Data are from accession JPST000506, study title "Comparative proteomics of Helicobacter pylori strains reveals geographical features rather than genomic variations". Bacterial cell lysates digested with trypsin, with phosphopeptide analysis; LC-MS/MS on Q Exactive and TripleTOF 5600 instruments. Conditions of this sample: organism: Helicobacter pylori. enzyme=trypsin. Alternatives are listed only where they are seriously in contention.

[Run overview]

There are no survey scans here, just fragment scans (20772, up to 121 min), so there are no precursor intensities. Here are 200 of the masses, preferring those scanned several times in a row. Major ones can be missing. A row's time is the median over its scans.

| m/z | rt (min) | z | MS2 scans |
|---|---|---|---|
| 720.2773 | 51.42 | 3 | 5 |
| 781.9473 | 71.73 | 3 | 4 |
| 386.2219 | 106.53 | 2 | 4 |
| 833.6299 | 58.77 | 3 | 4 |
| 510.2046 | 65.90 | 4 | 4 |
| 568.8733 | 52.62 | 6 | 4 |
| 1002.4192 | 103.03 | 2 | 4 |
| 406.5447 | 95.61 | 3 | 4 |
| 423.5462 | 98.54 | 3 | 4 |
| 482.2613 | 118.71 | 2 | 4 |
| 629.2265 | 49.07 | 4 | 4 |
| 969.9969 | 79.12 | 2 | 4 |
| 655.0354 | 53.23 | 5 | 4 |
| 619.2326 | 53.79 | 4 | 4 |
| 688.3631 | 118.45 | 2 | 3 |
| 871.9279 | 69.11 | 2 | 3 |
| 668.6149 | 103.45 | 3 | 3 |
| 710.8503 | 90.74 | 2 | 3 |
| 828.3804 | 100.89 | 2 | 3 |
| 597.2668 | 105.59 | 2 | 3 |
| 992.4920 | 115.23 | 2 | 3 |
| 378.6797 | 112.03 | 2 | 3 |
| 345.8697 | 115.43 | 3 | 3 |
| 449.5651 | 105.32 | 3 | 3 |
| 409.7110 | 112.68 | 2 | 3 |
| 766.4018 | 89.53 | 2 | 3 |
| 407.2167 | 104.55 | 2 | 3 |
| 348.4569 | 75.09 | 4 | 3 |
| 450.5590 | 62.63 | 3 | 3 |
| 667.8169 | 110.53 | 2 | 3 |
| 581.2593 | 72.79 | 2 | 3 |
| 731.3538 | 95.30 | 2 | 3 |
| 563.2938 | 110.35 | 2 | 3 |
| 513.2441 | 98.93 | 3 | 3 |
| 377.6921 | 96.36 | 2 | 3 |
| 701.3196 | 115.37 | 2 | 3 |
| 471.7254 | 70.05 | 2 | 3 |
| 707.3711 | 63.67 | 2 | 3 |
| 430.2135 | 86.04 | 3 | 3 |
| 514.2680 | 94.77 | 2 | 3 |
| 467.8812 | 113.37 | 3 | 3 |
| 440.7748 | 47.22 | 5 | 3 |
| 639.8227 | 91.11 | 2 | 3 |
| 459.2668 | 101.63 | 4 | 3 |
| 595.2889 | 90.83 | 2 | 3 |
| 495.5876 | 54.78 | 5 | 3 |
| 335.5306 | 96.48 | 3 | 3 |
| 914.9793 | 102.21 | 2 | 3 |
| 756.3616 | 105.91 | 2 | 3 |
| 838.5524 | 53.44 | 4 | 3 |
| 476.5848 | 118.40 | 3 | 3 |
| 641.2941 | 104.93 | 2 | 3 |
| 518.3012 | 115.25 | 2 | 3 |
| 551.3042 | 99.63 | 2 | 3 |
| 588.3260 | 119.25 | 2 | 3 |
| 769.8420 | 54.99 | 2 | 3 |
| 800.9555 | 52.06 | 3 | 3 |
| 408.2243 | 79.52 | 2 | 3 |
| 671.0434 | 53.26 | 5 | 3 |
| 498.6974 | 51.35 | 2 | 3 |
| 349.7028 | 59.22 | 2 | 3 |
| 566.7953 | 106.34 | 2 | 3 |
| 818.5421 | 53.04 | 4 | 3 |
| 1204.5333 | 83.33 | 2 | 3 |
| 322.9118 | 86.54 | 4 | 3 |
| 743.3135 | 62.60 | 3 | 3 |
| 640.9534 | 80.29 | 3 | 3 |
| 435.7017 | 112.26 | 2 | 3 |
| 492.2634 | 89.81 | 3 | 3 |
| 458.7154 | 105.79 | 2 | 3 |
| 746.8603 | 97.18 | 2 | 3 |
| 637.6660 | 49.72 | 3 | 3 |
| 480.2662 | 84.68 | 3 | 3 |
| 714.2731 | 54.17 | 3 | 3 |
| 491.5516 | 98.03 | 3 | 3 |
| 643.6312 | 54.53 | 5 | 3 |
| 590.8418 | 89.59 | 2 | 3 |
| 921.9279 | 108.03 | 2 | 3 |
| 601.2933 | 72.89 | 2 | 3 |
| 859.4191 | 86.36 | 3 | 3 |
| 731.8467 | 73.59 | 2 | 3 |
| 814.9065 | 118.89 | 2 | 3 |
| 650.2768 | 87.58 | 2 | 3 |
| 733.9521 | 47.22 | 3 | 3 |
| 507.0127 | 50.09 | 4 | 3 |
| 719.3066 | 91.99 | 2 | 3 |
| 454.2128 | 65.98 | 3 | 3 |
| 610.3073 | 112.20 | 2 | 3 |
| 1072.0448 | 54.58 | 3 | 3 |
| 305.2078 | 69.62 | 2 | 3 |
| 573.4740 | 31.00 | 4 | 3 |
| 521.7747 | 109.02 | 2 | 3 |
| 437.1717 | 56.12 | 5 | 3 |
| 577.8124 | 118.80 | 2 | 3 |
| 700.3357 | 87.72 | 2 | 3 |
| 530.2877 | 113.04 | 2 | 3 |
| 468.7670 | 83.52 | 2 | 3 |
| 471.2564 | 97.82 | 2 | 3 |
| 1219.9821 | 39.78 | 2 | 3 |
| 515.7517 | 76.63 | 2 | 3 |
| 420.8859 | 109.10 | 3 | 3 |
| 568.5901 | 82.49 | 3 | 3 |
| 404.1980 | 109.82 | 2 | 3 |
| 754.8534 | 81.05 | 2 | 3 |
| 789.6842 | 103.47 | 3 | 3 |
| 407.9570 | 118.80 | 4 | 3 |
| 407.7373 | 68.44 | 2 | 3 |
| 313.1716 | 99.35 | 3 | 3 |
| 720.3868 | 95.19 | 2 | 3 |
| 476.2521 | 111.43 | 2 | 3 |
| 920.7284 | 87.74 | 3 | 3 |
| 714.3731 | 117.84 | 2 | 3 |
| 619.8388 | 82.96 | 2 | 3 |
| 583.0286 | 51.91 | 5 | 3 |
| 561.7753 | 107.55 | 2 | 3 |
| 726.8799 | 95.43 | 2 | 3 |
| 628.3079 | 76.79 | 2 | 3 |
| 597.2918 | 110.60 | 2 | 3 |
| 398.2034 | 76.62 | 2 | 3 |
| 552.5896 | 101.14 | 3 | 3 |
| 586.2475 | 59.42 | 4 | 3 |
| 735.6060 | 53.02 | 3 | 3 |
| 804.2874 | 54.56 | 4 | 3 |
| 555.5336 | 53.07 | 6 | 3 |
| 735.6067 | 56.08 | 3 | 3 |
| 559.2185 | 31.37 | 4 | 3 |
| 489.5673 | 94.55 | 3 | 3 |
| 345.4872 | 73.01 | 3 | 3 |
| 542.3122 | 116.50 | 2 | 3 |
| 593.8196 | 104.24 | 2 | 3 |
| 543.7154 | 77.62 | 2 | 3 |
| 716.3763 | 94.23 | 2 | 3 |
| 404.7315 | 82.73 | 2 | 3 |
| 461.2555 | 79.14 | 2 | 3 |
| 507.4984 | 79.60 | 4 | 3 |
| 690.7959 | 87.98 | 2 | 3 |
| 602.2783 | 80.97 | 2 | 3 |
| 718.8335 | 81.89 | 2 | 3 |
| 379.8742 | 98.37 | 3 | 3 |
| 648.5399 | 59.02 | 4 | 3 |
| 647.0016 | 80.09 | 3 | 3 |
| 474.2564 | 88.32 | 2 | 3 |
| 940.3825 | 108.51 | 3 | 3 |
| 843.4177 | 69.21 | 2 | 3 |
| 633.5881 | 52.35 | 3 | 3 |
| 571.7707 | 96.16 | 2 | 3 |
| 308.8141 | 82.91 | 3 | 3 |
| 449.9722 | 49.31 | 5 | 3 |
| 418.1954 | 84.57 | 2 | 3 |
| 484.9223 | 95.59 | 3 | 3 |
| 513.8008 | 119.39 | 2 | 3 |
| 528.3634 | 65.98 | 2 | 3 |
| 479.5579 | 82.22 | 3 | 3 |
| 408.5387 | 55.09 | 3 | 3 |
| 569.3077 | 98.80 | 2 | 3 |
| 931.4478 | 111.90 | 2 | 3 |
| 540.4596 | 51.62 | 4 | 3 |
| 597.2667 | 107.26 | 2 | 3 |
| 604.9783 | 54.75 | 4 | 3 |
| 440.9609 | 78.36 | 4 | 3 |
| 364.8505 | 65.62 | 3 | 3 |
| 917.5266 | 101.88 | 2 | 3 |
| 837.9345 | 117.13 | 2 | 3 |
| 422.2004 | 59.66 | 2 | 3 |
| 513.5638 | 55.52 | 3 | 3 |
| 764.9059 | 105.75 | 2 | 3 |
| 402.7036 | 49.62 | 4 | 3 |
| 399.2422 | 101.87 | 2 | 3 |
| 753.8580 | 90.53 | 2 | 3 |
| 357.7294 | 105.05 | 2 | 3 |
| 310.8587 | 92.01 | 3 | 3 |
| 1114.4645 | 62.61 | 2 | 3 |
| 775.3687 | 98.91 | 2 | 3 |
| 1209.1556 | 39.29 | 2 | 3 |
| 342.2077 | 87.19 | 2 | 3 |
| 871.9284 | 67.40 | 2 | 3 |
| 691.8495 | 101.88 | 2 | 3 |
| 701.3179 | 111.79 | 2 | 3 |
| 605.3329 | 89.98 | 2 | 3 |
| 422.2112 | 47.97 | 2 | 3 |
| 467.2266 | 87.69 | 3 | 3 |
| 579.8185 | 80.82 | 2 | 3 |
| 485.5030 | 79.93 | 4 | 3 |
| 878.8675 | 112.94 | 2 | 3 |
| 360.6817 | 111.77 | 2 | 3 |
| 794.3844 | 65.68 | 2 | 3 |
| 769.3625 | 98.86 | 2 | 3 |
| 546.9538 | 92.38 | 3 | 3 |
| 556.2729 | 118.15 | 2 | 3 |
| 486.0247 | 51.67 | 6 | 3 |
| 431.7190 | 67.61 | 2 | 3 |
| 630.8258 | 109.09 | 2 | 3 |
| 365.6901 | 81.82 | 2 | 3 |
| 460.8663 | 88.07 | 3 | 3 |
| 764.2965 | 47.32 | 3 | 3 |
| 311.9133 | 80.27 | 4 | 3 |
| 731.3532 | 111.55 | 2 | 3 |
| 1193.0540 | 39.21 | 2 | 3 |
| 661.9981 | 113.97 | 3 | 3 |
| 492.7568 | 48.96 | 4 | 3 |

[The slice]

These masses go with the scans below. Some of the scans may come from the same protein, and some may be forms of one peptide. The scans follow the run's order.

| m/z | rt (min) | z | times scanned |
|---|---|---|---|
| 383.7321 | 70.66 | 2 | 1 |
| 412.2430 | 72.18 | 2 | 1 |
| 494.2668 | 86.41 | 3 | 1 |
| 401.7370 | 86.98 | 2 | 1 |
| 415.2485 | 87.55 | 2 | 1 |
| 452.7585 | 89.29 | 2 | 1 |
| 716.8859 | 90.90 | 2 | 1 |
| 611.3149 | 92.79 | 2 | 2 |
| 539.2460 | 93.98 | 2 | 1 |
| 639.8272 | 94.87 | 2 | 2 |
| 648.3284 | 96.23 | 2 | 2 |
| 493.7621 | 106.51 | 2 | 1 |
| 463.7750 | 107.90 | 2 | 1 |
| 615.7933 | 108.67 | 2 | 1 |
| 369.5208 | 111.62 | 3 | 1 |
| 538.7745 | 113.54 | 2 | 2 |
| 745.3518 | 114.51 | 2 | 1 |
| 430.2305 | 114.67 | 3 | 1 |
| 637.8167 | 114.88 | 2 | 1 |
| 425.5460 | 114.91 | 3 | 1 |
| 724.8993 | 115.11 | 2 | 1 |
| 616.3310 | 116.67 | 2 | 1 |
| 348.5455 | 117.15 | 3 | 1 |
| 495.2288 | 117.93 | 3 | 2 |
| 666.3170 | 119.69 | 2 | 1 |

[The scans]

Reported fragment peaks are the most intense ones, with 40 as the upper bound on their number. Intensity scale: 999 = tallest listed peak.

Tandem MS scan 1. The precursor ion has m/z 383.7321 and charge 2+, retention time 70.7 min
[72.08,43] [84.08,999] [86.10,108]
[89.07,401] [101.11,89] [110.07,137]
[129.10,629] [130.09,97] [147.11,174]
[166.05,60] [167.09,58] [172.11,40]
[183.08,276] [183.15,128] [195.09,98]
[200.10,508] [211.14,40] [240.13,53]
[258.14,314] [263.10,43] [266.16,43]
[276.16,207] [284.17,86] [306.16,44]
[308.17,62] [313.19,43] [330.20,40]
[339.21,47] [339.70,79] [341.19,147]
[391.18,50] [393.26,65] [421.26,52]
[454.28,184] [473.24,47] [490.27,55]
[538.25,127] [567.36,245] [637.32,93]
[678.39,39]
Best match: AQILGHK
Estimated confidence: confident
Next best: none
From: M3 family oligoendopeptidase (F7218_01730, A0A7K1NZH6)
Annotation: 84.08 is immonium K-NH3, 129.10 is y1-H2O, 200.10 is b2, 183.08 is b2-NH3, 567.36 is y5, 454.28 is y4, 147.11 is y1, 341.19 is y3, 110.07 is immonium H, 86.10 is immonium L/I, 130.09 is y1-NH3, 101.11 is immonium K, 284.17 is y2, 339.70 is y6-NH3^2, 308.17 is internal LGH, 421.26 is internal ILGH, 266.16 is y2-H2O, 313.19 is b3, 172.11 is a2, 678.39 is y6-NH3

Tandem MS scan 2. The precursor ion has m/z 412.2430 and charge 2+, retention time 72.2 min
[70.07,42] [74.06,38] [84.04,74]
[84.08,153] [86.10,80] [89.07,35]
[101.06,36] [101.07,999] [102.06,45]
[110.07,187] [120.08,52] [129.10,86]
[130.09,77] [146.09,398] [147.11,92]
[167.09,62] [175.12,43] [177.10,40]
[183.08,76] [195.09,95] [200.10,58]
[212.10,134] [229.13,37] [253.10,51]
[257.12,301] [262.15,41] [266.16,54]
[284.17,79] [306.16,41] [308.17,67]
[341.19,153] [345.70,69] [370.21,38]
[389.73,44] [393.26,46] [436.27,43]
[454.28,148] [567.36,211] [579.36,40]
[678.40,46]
Against scan 1, this peptide measures about 57.02 Da heavier. Shared peaks include that scan's y1, y2, y3, y4 and y5. Moved by the same mass: scan 1's b2 to 257.12, b3 to 370.21.
Best match: [+57.0215]-AQILGHK
Estimated confidence: likely
Next best: none
From: M3 family oligoendopeptidase (F7218_01730, A0A7K1NZH6), if the peptide is right
Annotation: 101.07 is a1, 257.12 is b2, 567.36 is y5, 110.07 is immonium H, 84.08 is immonium K-NH3, 341.19 is y3, 454.28 is y4, 195.09 is internal GH, 147.11 is y1, 129.10 is y1-H2O, 86.10 is immonium L/I, 284.17 is y2, 130.09 is y1-NH3, 84.04 is immonium Q-NH3, 308.17 is internal LGH, 167.09 is internal GH-CO, 266.16 is y2-H2O, 678.40 is y6-NH3, 436.27 is y4-H2O, 370.21 is b3, 229.13 is a2

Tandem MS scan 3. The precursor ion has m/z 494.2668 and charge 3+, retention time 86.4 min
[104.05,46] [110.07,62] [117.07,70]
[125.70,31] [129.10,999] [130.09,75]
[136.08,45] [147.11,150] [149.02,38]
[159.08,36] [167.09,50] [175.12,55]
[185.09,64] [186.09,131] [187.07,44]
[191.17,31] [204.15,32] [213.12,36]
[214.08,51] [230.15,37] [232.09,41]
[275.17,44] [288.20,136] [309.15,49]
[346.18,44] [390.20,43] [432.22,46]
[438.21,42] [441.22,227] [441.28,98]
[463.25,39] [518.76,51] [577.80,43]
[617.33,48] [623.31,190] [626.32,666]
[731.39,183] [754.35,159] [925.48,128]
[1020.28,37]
Best match: TKPTQH[+57.0215]SVQELR
Estimated confidence: likely
Next best: none
From: CTP synthase (pyrG, Q9ZM99), if the peptide is right
Annotation: 626.32 is y10^2, 731.39 is y6, 288.20 is y2, 925.48 is y7, 110.07 is immonium H, 175.12 is y1, 518.76 is y8-NH3^2, 617.33 is y10-H2O^2, 577.80 is y9^2, 463.25 is y7^2, 230.15 is b2, 213.12 is b2-NH3

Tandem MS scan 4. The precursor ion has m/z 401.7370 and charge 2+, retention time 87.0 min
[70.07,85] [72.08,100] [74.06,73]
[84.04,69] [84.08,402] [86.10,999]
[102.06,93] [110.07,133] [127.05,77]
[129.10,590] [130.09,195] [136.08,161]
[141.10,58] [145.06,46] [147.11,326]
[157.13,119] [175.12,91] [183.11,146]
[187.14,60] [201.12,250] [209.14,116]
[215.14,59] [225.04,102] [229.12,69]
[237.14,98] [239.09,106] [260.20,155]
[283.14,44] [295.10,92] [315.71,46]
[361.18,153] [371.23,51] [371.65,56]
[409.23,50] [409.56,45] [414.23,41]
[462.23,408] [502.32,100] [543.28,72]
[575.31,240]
Best match: GDKIEIK
Estimated confidence: confident
Next best: none
From: site-specific DNA-methyltransferase (adenine-specific) (HGK51_07335, A0ABD7CEN4)
Annotation: 86.10 is immonium L/I, 129.10 is y1-H2O, 84.08 is immonium K-NH3, 147.11 is y1, 130.09 is y1-NH3, 260.20 is y2, 502.32 is y4, 102.06 is immonium E, 543.28 is b5, 84.04 is immonium E-H2O, 371.23 is y3-H2O, 145.06 is a2, 315.71 is y5^2, 283.14 is b3-H2O, 414.23 is b4

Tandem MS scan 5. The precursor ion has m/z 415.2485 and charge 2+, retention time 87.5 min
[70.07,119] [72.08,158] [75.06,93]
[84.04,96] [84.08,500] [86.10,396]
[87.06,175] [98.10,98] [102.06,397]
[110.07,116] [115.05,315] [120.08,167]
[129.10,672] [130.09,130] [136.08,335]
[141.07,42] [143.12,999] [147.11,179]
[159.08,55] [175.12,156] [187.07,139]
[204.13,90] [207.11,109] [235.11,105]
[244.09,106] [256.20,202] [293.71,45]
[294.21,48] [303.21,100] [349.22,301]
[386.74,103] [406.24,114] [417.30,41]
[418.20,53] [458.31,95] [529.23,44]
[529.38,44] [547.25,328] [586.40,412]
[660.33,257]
Best match: GGEGLLRK
Estimated confidence: probable
Next best: none
From: Polyribonucleotide nucleotidyltransferase (pnp, A0AAE7P5S8)
Annotation: 129.10 is y1-H2O, 84.08 is immonium K-NH3, 586.40 is y5, 102.06 is immonium E, 86.10 is immonium L/I, 115.05 is b2, 349.22 is y6-H2O^2, 147.11 is y1, 87.06 is a2, 130.09 is y1-NH3, 406.24 is parent-H2O^2, 244.09 is b3, 386.74 is y7^2, 303.21 is y2, 84.04 is immonium E-H2O, 293.71 is y5^2, 529.38 is y4

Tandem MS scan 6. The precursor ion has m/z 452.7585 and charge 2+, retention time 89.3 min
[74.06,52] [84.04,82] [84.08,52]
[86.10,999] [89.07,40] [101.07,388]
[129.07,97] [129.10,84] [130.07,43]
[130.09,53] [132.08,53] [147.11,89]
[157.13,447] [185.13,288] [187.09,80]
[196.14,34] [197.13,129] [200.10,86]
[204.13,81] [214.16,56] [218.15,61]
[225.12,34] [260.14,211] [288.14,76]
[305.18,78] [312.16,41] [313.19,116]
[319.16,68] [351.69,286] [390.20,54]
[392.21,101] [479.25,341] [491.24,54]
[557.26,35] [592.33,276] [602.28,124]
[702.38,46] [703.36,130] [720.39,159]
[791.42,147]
Best match: LAQISSSAK
Estimated confidence: confident
Next best: none
From: Malate:quinone oxidoreductase (mqo, O24913)
Annotation: 86.10 is immonium L/I, 157.13 is a2, 101.07 is immonium Q, 479.25 is y5, 185.13 is b2, 351.69 is y7-H2O^2, 592.33 is y6, 720.39 is y7, 791.42 is y8, 703.36 is y7-NH3, 313.19 is b3, 392.21 is y4, 147.11 is y1, 200.10 is internal AQ, 129.10 is y1-H2O, 84.04 is immonium Q-NH3, 305.18 is y3, 218.15 is y2, 130.09 is y1-NH3, 84.08 is immonium K-NH3, 702.38 is y7-H2O

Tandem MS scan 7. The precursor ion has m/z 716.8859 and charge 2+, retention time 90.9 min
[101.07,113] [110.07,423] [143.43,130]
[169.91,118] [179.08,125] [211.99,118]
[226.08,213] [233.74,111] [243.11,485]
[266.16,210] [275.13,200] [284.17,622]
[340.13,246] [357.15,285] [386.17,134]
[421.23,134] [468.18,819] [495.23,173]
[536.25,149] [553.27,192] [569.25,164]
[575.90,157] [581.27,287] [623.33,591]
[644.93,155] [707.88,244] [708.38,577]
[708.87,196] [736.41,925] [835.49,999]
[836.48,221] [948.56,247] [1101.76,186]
Best match: QNNQIVITTHHK
Estimated confidence: confident
Next best: none
From: a variant or close relative of Endonuclease MutS2 (mutS2, O25338)
Annotation: 835.49 is y7, 736.41 is y6, 468.18 is b4-NH3, 284.17 is y2, 623.33 is y5, 708.38 is parent-NH3^2, 243.11 is b2, 110.07 is immonium H, 581.27 is b5-NH3, 357.15 is b3, 948.56 is y8, 340.13 is b3-NH3, 707.88 is parent-H2O^2, 226.08 is b2-NH3, 266.16 is y2-H2O, 275.13 is internal HH, 421.23 is y3, 101.07 is a1

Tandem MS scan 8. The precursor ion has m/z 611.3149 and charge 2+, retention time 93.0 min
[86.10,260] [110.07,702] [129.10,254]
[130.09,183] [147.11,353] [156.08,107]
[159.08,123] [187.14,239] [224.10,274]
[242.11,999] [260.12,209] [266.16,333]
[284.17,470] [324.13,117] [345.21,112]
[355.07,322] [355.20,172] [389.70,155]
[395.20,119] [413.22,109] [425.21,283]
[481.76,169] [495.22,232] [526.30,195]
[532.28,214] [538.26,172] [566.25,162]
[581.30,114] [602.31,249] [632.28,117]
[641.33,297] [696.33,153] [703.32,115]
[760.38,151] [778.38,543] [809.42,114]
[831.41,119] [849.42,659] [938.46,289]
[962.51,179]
Best match: GTTIAHDIEHK
Estimated confidence: confident
Next best: none
From: Small ribosomal subunit protein uS5 (rpsE, P66572)
Annotation: 242.11 is b3-H2O, 110.07 is immonium H, 849.42 is y7, 778.38 is y6, 284.17 is y2, 147.11 is y1, 266.16 is y2-H2O, 641.33 is y5, 938.46 is b9, 425.21 is y7^2, 86.10 is immonium L/I, 129.10 is y1-H2O, 602.31 is parent-H2O^2, 495.22 is internal HDIE, 532.28 is y9^2, 260.12 is b3, 526.30 is y4, 130.09 is y1-NH3, 962.51 is y8, 538.26 is b10^2, 355.20 is b4-H2O, 481.76 is y8^2, 389.70 is y6^2, 696.33 is b7, 760.38 is y6-H2O, 159.08 is b2, 831.41 is y7-H2O, 395.20 is y3-H2O, 324.13 is internal AHD, 581.30 is b6, 809.42 is b8, 413.22 is y3

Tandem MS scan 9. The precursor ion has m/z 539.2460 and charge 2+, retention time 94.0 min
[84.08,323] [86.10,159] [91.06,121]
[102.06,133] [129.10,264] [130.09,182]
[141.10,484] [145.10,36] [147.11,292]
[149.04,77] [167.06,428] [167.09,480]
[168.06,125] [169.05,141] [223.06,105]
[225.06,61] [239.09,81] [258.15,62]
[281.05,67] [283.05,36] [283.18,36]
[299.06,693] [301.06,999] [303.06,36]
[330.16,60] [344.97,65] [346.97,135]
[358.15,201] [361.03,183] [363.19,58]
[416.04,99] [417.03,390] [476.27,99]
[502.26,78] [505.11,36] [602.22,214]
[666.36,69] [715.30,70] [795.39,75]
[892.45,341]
Best match: [+57.0215]-HYEDLSEK
Estimated confidence: possible
Next best: H[+57.0215]YEDLSEK - unlikely
Localization is not certain.
From: M3 family oligoendopeptidase (F7218_01730, A0A7K1NZH6), if the peptide is right
Annotation, taking the likeliest candidate: 167.09 is a1, 84.08 is immonium K-NH3, 147.11 is y1, 129.10 is y1-H2O, 602.22 is b4, 358.15 is b2, 130.09 is y1-NH3, 86.10 is immonium L/I, 102.06 is immonium E, 476.27 is y4, 715.30 is b5, 258.15 is y2-H2O, 330.16 is a2, 363.19 is y3

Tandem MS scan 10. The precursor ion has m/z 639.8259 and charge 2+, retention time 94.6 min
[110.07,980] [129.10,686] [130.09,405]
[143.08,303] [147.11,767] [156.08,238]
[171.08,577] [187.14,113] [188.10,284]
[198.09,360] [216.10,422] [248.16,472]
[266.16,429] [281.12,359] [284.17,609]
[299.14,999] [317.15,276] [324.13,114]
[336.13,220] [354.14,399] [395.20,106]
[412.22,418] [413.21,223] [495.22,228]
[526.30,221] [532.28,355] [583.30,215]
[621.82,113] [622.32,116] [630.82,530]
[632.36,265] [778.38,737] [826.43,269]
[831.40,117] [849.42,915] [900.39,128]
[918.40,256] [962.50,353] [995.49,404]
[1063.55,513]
Relative to scan 8, the neutral mass is about 57.02 Da heavier. Shared peaks include scan 8's y1, y2, y3, y4, y6, y7, y8 and y9^2. Shifted by that mass: that scan's b2 to 216.10, b3 to 317.15, b9 to 995.49.
Best match: [+57.0215]-GTTIAHDIEHK
Estimated confidence: likely
Next best: none
From: Small ribosomal subunit protein uS5 (rpsE, P66572), if the peptide is right
Annotation: 299.14 is b3-H2O, 110.07 is immonium H, 849.42 is y7, 147.11 is y1, 778.38 is y6, 129.10 is y1-H2O, 284.17 is y2, 630.82 is parent-H2O^2, 1063.55 is y9, 266.16 is y2-H2O, 216.10 is b2, 412.22 is b4-H2O, 130.09 is y1-NH3, 995.49 is b9, 198.09 is b2-H2O, 532.28 is y9^2, 962.50 is y8, 188.10 is a2, 317.15 is b3, 495.22 is internal HDIE, 413.21 is y3, 526.30 is y4, 831.40 is y7-H2O, 324.13 is internal AHD, 395.20 is y3-H2O

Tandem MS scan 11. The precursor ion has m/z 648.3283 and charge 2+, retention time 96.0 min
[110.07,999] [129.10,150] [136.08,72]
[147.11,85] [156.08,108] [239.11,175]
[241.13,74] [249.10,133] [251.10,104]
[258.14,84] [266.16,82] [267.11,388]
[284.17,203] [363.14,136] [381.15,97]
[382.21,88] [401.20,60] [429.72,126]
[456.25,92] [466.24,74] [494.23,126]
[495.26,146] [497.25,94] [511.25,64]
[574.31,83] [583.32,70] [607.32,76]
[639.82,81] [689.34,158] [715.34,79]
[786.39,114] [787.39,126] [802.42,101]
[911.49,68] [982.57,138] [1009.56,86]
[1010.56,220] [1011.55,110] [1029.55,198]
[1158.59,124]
Best match: HENIIGHGYQK
Estimated confidence: confident
Next best: none
From: a variant or close relative of Malate:quinone oxidoreductase (mqo, O24913)
Annotation: 110.07 is immonium H, 267.11 is b2, 1029.55 is y9, 239.11 is a2, 689.34 is y6, 129.10 is y1-H2O, 495.26 is y4, 363.14 is b3-H2O, 249.10 is b2-H2O, 429.72 is b8^2, 494.23 is b4, 1158.59 is y10, 802.42 is y7, 381.15 is b3, 147.11 is y1, 258.14 is y2-NH3, 607.32 is b5, 466.24 is a4, 136.08 is immonium Y, 511.25 is b9^2, 401.20 is b7^2

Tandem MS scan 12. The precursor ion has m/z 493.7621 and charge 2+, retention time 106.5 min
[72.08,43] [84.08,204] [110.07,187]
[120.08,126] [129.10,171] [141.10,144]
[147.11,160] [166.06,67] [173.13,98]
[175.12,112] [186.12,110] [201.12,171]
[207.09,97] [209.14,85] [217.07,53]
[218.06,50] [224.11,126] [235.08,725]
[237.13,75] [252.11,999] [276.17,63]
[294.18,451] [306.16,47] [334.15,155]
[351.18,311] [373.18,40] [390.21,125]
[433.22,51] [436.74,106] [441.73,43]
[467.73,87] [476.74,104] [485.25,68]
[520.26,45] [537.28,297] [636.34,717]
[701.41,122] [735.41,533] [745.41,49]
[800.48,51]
Best match: NHVVFGTGR
Estimated confidence: confident
Next best: none
From: SDR family oxidoreductase (EC518_00775, A0A438Y0S4)
Annotation: 252.11 is b2, 235.08 is b2-NH3, 636.34 is y6, 735.41 is y7, 351.18 is b3, 537.28 is y5, 110.07 is immonium H, 334.15 is b3-NH3, 120.08 is immonium F, 224.11 is a2, 390.21 is y4, 175.12 is y1, 436.74 is y8^2, 209.14 is internal HV-CO, 237.13 is internal HV, 485.25 is parent-NH3^2, 433.22 is b4-NH3, 520.26 is y5-NH3, 72.08 is immonium V, 373.18 is y4-NH3

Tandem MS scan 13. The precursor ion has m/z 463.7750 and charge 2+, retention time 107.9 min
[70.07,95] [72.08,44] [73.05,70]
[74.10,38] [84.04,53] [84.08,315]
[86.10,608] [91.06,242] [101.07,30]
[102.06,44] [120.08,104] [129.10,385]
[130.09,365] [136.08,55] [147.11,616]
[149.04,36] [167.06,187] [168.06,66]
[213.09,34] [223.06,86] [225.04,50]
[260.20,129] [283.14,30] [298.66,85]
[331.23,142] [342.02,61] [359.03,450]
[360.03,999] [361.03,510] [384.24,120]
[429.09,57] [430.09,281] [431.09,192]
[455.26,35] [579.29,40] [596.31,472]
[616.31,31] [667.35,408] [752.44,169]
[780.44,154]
Best match: RLNPDALK
Estimated confidence: probable
Next best: none
From: dihydropteroate synthase (BB432_05455, A0AAX0RHX2)
Annotation: 147.11 is y1, 86.10 is immonium L/I, 596.31 is b5, 667.35 is b6, 129.10 is y1-H2O, 130.09 is y1-NH3, 84.08 is immonium K-NH3, 752.44 is a7, 780.44 is b7, 331.23 is y3, 260.20 is y2, 384.24 is b3, 70.07 is immonium P, 298.66 is b5^2, 579.29 is b5-NH3, 455.26 is parent-NH3^2, 213.09 is internal PD

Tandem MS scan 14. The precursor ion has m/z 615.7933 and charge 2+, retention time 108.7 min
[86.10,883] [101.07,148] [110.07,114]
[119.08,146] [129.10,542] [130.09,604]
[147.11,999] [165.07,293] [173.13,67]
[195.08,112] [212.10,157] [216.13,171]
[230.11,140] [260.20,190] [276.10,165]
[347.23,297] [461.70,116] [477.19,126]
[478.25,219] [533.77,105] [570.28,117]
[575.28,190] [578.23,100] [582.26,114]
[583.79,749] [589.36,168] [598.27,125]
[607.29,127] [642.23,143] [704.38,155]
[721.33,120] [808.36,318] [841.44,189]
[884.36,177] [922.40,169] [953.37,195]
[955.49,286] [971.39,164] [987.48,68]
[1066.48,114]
Best match: M[+15.9949]QNHDLESIK
Estimated confidence: confident
Next best: none
From: FKBP-type peptidyl-prolyl cis-trans isomerase SlyD (slyD, O25748)
Annotation: 147.11 is y1, 86.10 is immonium L/I, 583.79 is parent-CH4SO^2, 130.09 is y1-NH3, 129.10 is y1-H2O, 347.23 is y3, 955.49 is y8, 478.25 is y8^2, 953.37 is b8-H2O, 260.20 is y2, 841.44 is y7, 884.36 is b7, 589.36 is y5, 276.10 is b2, 971.39 is b8, 212.10 is b2-CH4SO, 704.38 is y6, 101.07 is immonium Q, 642.23 is b5, 477.19 is b8-H2O^2, 110.07 is immonium H, 533.77 is y9-NH3^2, 578.23 is b5-CH4SO
Likely also present: TQQHSPQDLSNEETTK (3+, m/z 614.95): 230.11 is b2, 582.26 is b5, 721.33 is y6, 808.36 is y7, 922.40 is b8

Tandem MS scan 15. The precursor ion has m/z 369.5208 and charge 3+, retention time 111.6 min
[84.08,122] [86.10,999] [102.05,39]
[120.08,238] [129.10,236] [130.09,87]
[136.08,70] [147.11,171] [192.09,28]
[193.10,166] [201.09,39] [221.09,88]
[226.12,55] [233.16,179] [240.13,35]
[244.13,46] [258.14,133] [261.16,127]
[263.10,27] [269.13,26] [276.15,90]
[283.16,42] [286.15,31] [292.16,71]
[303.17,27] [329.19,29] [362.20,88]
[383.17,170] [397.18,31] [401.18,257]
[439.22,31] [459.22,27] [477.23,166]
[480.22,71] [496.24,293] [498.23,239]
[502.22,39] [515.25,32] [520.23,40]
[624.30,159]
Best match: ERDPIGYEK
Estimated confidence: confident
Next best: none
From: Acetone carboxylase subunit alpha (B0X64_08135, A0A293S2I2)
Annotation: 86.10 is immonium L/I, 496.24 is y4, 401.18 is b3, 498.23 is b4, 129.10 is y1-H2O, 147.11 is y1, 383.17 is b3-H2O, 193.10 is internal GY-CO, 258.14 is y2-H2O, 84.08 is immonium K-NH3, 276.15 is y2, 221.09 is internal GY, 130.09 is y1-NH3, 480.22 is b4-H2O, 136.08 is immonium Y, 201.09 is b3^2, 102.05 is a1, 439.22 is y3, 286.15 is b2, 192.09 is b3-H2O^2, 269.13 is b2-NH3

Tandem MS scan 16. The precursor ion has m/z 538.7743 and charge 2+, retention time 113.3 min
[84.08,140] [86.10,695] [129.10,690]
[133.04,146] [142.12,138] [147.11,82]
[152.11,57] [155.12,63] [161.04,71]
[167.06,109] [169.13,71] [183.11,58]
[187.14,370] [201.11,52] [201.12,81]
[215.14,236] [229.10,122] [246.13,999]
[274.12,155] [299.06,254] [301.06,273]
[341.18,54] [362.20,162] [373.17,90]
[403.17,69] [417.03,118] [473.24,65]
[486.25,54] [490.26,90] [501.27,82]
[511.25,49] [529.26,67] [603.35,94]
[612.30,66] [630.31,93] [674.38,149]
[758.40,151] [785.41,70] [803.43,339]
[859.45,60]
Best match: C[+57.0215]IEAIQSQK
Estimated confidence: confident
Next best: none
From: Chemotaxis protein CheV (B0X41_04910, A0AB36KD29)
Annotation: 246.13 is a2, 86.10 is immonium L/I, 129.10 is y1-H2O, 803.43 is y7, 362.20 is y3, 274.12 is b2, 674.38 is y6, 133.04 is a1, 84.08 is immonium K-NH3, 603.35 is y5, 490.26 is y4, 147.11 is y1, 785.41 is y7-H2O, 403.17 is b3, 473.24 is y4-NH3

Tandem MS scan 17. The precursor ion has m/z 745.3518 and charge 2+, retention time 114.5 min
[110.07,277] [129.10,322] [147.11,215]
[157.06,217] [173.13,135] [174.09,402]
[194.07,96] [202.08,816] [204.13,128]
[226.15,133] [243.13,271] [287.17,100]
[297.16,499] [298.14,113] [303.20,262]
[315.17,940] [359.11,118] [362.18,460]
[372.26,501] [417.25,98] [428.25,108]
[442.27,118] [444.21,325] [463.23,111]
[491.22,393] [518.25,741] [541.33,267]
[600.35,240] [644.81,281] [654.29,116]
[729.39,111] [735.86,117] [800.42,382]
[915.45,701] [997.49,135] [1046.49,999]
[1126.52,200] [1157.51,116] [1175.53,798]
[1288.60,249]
Best match: NSLEMDAENNPKK
Estimated confidence: confident
Next best: none
From: Signal peptidase I (lepB, A0A7K1P0H8)
Annotation: 1046.49 is y9, 315.17 is b3, 202.08 is b2, 1175.53 is y10, 915.45 is y8, 372.26 is y3, 297.16 is b3-H2O, 174.09 is a2, 800.42 is y7, 444.21 is b4, 129.10 is y1-H2O, 644.81 is y11^2, 243.13 is internal LE, 600.35 is y5, 147.11 is y1, 226.15 is internal PK, 298.14 is b3-NH3, 729.39 is y6, 287.17 is a3

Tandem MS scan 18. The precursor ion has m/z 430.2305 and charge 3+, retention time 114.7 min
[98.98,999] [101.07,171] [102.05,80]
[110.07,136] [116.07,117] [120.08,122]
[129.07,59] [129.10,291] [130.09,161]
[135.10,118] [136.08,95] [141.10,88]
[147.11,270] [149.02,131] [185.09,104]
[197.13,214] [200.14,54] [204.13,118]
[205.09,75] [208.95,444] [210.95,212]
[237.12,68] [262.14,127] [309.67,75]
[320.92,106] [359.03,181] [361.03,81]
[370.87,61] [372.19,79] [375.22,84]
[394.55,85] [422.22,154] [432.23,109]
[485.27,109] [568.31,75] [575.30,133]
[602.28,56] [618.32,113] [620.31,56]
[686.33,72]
Best match: [+57.0215]-KGEITQAELDK
Estimated confidence: possible
Next best: KGE[+57.0215]ITQAELDK - unlikely; K[+57.0215]GEITQAELDK - unlikely
Localization is not certain.
From: Zinc protease PqqE (pqqE, O25656), if the peptide is right
Annotation, taking the likeliest candidate: 129.10 is y1-H2O, 147.11 is y1, 101.07 is immonium Q, 130.09 is y1-NH3, 575.30 is y5, 262.14 is y2, 485.27 is b4, 375.22 is y3, 102.05 is immonium E, 372.19 is b3, 568.31 is b5-H2O, 686.33 is y6-NH3

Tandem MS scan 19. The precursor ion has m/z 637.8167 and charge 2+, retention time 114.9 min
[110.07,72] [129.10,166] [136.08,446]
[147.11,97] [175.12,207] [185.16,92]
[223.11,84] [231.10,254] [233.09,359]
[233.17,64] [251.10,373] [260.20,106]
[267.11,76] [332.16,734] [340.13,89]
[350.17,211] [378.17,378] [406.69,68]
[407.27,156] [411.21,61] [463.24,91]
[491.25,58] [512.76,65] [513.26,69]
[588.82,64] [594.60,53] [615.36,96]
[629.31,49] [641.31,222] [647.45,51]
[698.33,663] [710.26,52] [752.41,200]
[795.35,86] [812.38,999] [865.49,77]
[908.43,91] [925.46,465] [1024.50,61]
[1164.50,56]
Best match: YSVLNGGASNHR
Estimated confidence: confident
Next best: none
From: Probable nicotinate-nucleotide pyrophosphorylase [carboxylating] (nadC, O25909)
Annotation: 812.38 is y8, 332.16 is b3-H2O, 698.33 is y7, 925.46 is y9, 136.08 is immonium Y, 251.10 is b2, 233.09 is b2-H2O, 641.31 is y6, 350.17 is b3, 175.12 is y1, 908.43 is y9-NH3, 463.24 is y9^2, 795.35 is y8-NH3, 223.11 is a2, 110.07 is immonium H, 513.26 is y4, 406.69 is y8^2, 512.76 is y10^2, 629.31 is parent-NH3^2

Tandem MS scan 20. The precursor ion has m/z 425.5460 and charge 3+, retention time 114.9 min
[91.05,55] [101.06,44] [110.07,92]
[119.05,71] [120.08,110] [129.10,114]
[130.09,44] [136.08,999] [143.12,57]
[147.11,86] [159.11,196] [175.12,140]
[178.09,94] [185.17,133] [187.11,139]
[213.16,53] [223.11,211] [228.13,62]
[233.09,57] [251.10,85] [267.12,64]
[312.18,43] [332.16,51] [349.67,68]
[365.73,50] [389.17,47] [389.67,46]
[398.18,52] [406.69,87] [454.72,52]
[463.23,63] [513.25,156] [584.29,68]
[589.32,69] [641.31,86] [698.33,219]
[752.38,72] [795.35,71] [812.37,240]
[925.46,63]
The same neutral mass as scan 19, in a different charge state and at about the same time. The peaks in common include scan 19's y1, y4, y6, y7, y8, y8^2, y9 and y9^2.
Best match: YSVLNGGASNHR
Estimated confidence: confident
Next best: none
From: Probable nicotinate-nucleotide pyrophosphorylase [carboxylating] (nadC, O25909)
Annotation: 136.08 is immonium Y, 812.37 is y8, 698.33 is y7, 223.11 is a2, 159.11 is internal SV-CO, 513.25 is y4, 175.12 is y1, 187.11 is internal SV, 185.17 is internal VL-CO, 110.07 is immonium H, 406.69 is y8^2, 641.31 is y6, 251.10 is b2, 795.35 is y8-NH3, 584.29 is y5, 349.67 is y7^2, 463.23 is y9^2, 925.46 is y9, 228.13 is internal LN, 233.09 is b2-H2O, 213.16 is internal VL, 398.18 is y8-NH3^2, 454.72 is y9-NH3^2, 332.16 is b3-H2O, 312.18 is y2

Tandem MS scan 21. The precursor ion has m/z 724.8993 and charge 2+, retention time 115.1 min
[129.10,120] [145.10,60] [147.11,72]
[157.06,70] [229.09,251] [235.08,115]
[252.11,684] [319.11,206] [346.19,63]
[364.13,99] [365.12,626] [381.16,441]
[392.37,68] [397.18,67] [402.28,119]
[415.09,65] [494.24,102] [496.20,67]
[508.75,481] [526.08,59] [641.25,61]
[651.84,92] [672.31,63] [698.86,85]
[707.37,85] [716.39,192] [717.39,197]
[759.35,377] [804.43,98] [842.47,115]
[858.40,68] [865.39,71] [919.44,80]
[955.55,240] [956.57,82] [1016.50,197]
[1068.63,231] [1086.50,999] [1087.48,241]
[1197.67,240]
Best match: NHEILSLETHKK
Estimated confidence: probable
Next best: none
From: Bifunctional diaminohydroxyphosphoribosylaminopyrimidine deaminase/5-amino-6-(5-phosphoribosylamino)uracil reductase (F7209_02475, A0ABD6HHX0)
Annotation: 252.11 is b2, 381.16 is b3, 955.55 is y8, 1197.67 is y10, 1068.63 is y9, 716.39 is parent-NH3^2, 129.10 is y1-H2O, 235.08 is b2-NH3, 842.47 is y7, 494.24 is b4, 364.13 is b3-NH3, 651.84 is b11^2, 919.44 is b8-NH3, 147.11 is y1

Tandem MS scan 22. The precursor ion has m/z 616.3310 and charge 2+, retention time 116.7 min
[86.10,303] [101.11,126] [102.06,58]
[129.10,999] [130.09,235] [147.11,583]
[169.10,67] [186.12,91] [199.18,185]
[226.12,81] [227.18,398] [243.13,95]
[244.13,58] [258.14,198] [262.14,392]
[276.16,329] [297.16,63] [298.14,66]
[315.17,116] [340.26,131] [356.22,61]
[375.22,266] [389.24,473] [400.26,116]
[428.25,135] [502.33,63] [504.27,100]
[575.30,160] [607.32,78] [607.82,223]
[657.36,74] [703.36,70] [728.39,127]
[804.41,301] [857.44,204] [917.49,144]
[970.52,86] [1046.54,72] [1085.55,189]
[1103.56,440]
Best match: KGEITQAELDK
Estimated confidence: confident
Next best: none
From: Zinc protease PqqE (pqqE, O25656)
Annotation: 129.10 is y1-H2O, 147.11 is y1, 1103.56 is y10, 262.14 is y2, 86.10 is immonium L/I, 804.41 is y7, 375.22 is y3, 130.09 is y1-NH3, 607.82 is parent-NH3^2, 857.44 is b8, 1085.55 is b10, 575.30 is y5, 917.49 is y8, 428.25 is b4, 728.39 is b7, 101.11 is a1, 315.17 is b3, 400.26 is a4, 504.27 is y4, 243.13 is internal EI, 186.12 is b2, 970.52 is b9, 607.32 is parent-H2O^2, 657.36 is b6, 1046.54 is y9, 703.36 is y6, 169.10 is b2-NH3, 298.14 is b3-NH3, 297.16 is b3-H2O, 102.06 is immonium E, 244.13 is y2-H2O

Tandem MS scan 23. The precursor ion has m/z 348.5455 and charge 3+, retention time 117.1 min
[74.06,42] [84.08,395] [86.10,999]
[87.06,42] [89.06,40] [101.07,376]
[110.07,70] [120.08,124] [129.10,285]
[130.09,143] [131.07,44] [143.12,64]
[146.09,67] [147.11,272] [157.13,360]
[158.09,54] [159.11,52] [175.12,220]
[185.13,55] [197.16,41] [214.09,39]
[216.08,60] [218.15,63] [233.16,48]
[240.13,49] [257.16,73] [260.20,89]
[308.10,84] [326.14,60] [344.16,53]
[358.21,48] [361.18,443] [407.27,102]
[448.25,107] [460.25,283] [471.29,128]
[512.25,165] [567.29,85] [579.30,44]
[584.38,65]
Best match: KQTLLVGER
Estimated confidence: confident
Next best: none
From: Metalloendopeptidase like protein (NCTC13338_01021, A0A377IRH3)
Annotation: 86.10 is immonium L/I, 361.18 is y3, 84.08 is immonium K-NH3, 101.07 is immonium Q, 460.25 is y4, 175.12 is y1, 471.29 is b4, 120.08 is b2-H2O^2, 257.16 is b2, 584.38 is b5, 158.09 is y1-NH3, 344.16 is y3-NH3, 240.13 is b2-NH3, 358.21 is b3, 74.06 is immonium T

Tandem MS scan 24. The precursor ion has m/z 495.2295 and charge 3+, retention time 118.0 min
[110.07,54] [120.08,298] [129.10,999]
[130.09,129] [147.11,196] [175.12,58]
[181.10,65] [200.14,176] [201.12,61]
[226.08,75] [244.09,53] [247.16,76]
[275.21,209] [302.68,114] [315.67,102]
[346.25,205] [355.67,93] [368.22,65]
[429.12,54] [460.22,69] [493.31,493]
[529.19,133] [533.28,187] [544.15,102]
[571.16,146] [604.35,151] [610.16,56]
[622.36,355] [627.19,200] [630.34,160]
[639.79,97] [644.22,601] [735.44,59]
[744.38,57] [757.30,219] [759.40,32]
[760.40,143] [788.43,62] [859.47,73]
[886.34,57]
Best match: [+42.0106]-M[+15.9949]QLDNDSEFAKK
Estimated confidence: probable
Next best: none
From: Acetyl-coenzyme A synthetase (acsA, A0AAX0RJ35)
Annotation: 129.10 is y1-H2O, 493.31 is y4, 622.36 is y5, 120.08 is immonium F, 275.21 is y2, 346.25 is y3, 147.11 is y1, 604.35 is y5-H2O, 130.09 is y1-NH3, 302.68 is y5-H2O^2, 247.16 is y4^2

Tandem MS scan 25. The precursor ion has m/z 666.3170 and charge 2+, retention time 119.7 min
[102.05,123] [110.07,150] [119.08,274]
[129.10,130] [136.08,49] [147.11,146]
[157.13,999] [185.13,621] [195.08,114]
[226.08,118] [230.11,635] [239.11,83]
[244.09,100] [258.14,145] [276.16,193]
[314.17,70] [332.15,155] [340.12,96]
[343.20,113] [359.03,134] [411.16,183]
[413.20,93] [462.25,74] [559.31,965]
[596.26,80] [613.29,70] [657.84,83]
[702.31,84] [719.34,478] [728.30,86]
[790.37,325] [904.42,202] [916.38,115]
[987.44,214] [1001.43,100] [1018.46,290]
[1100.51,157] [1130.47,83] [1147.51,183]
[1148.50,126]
Best match: ALENNAC[+57.0215]PSVEK
Estimated confidence: confident
Next best: none
From: Acetyl-coenzyme A synthetase (acsA, A0AAX0RJ35)
Annotation: 157.13 is a2, 559.31 is y5, 185.13 is b2, 719.34 is y6, 790.37 is y7, 1018.46 is y9, 904.42 is y8, 276.16 is y2, 1147.51 is y10, 147.11 is y1, 258.14 is y2-H2O, 129.10 is y1-H2O, 102.05 is immonium E, 226.08 is internal EN-H2O, 244.09 is internal EN, 1001.43 is y9-NH3, 413.20 is internal PSVE, 702.31 is y6-NH3, 1130.47 is y10-NH3, 596.26 is b6-NH3, 462.25 is y4, 613.29 is b6, 314.17 is b3

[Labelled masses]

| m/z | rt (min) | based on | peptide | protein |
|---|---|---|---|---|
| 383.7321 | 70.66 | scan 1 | AQILGHK | M3 family oligoendopeptidase (A0A7K1NZH6) |
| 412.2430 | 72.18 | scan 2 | [+57.0215]-AQILGHK (uncertain) | M3 family oligoendopeptidase (A0A7K1NZH6), if the peptide is right |
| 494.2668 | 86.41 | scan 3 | TKPTQH[+57.0215]SVQELR (uncertain) | pyrG, if the peptide is right |
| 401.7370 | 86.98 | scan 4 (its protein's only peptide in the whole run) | GDKIEIK | site-specific DNA-methyltransferase (adenine-specific) (A0ABD7CEN4) (rests on one peptide) |
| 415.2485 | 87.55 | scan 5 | GGEGLLRK | pnp |
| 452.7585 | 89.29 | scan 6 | LAQISSSAK | mqo |
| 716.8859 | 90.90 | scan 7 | QNNQIVITTHHK | a variant or close relative of mutS2 |
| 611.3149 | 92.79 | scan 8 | GTTIAHDIEHK | rpsE |
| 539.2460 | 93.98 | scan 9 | [+57.0215]-HYEDLSEK (only a guess) | M3 family oligoendopeptidase (A0A7K1NZH6), if the peptide is right |
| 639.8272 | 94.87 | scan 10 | [+57.0215]-GTTIAHDIEHK (uncertain) | rpsE, if the peptide is right |
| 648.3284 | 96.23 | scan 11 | HENIIGHGYQK | a variant or close relative of mqo |
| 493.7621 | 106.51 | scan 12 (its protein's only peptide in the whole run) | NHVVFGTGR | SDR family oxidoreductase (A0A438Y0S4) (rests on one peptide) |
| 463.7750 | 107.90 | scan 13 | RLNPDALK | dihydropteroate synthase (A0AAX0RHX2) |
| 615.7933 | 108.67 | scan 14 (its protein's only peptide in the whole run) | M[+15.9949]QNHDLESIK | slyD (rests on one peptide) |
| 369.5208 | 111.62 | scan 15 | ERDPIGYEK | Acetone carboxylase subunit alpha (A0A293S2I2) |
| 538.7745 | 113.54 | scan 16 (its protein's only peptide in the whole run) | C[+57.0215]IEAIQSQK | Chemotaxis protein CheV (A0AB36KD29) (rests on one peptide) |
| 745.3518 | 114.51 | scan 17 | NSLEMDAENNPKK | lepB |
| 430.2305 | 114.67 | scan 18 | [+57.0215]-KGEITQAELDK (only a guess) | pqqE, if the peptide is right |
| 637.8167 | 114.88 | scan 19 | YSVLNGGASNHR | nadC |
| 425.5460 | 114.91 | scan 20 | YSVLNGGASNHR | nadC |
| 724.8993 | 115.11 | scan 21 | NHEILSLETHKK | Bifunctional diaminohydroxyphosphoribosylaminopyrimidine deaminase/5-amino-6-(5-phosphoribosylamino)uracil reductase (A0ABD6HHX0) |
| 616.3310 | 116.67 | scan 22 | KGEITQAELDK | pqqE |
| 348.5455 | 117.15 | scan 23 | KQTLLVGER | Metalloendopeptidase like protein (A0A377IRH3) |
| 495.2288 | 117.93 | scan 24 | [+42.0106]-M[+15.9949]QLDNDSEFAKK | acsA |
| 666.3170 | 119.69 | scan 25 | ALENNAC[+57.0215]PSVEK | acsA |

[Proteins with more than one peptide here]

- Scans 6 and 11: 2 peptides of Malate:quinone oxidoreductase (mqo, O24913) or of its close relatives.
- Scans 24 and 25: 2 peptides of Acetyl-coenzyme A synthetase (acsA, A0AAX0RJ35). These scans cover residues 1-12 and 211-222 of its 662 residues.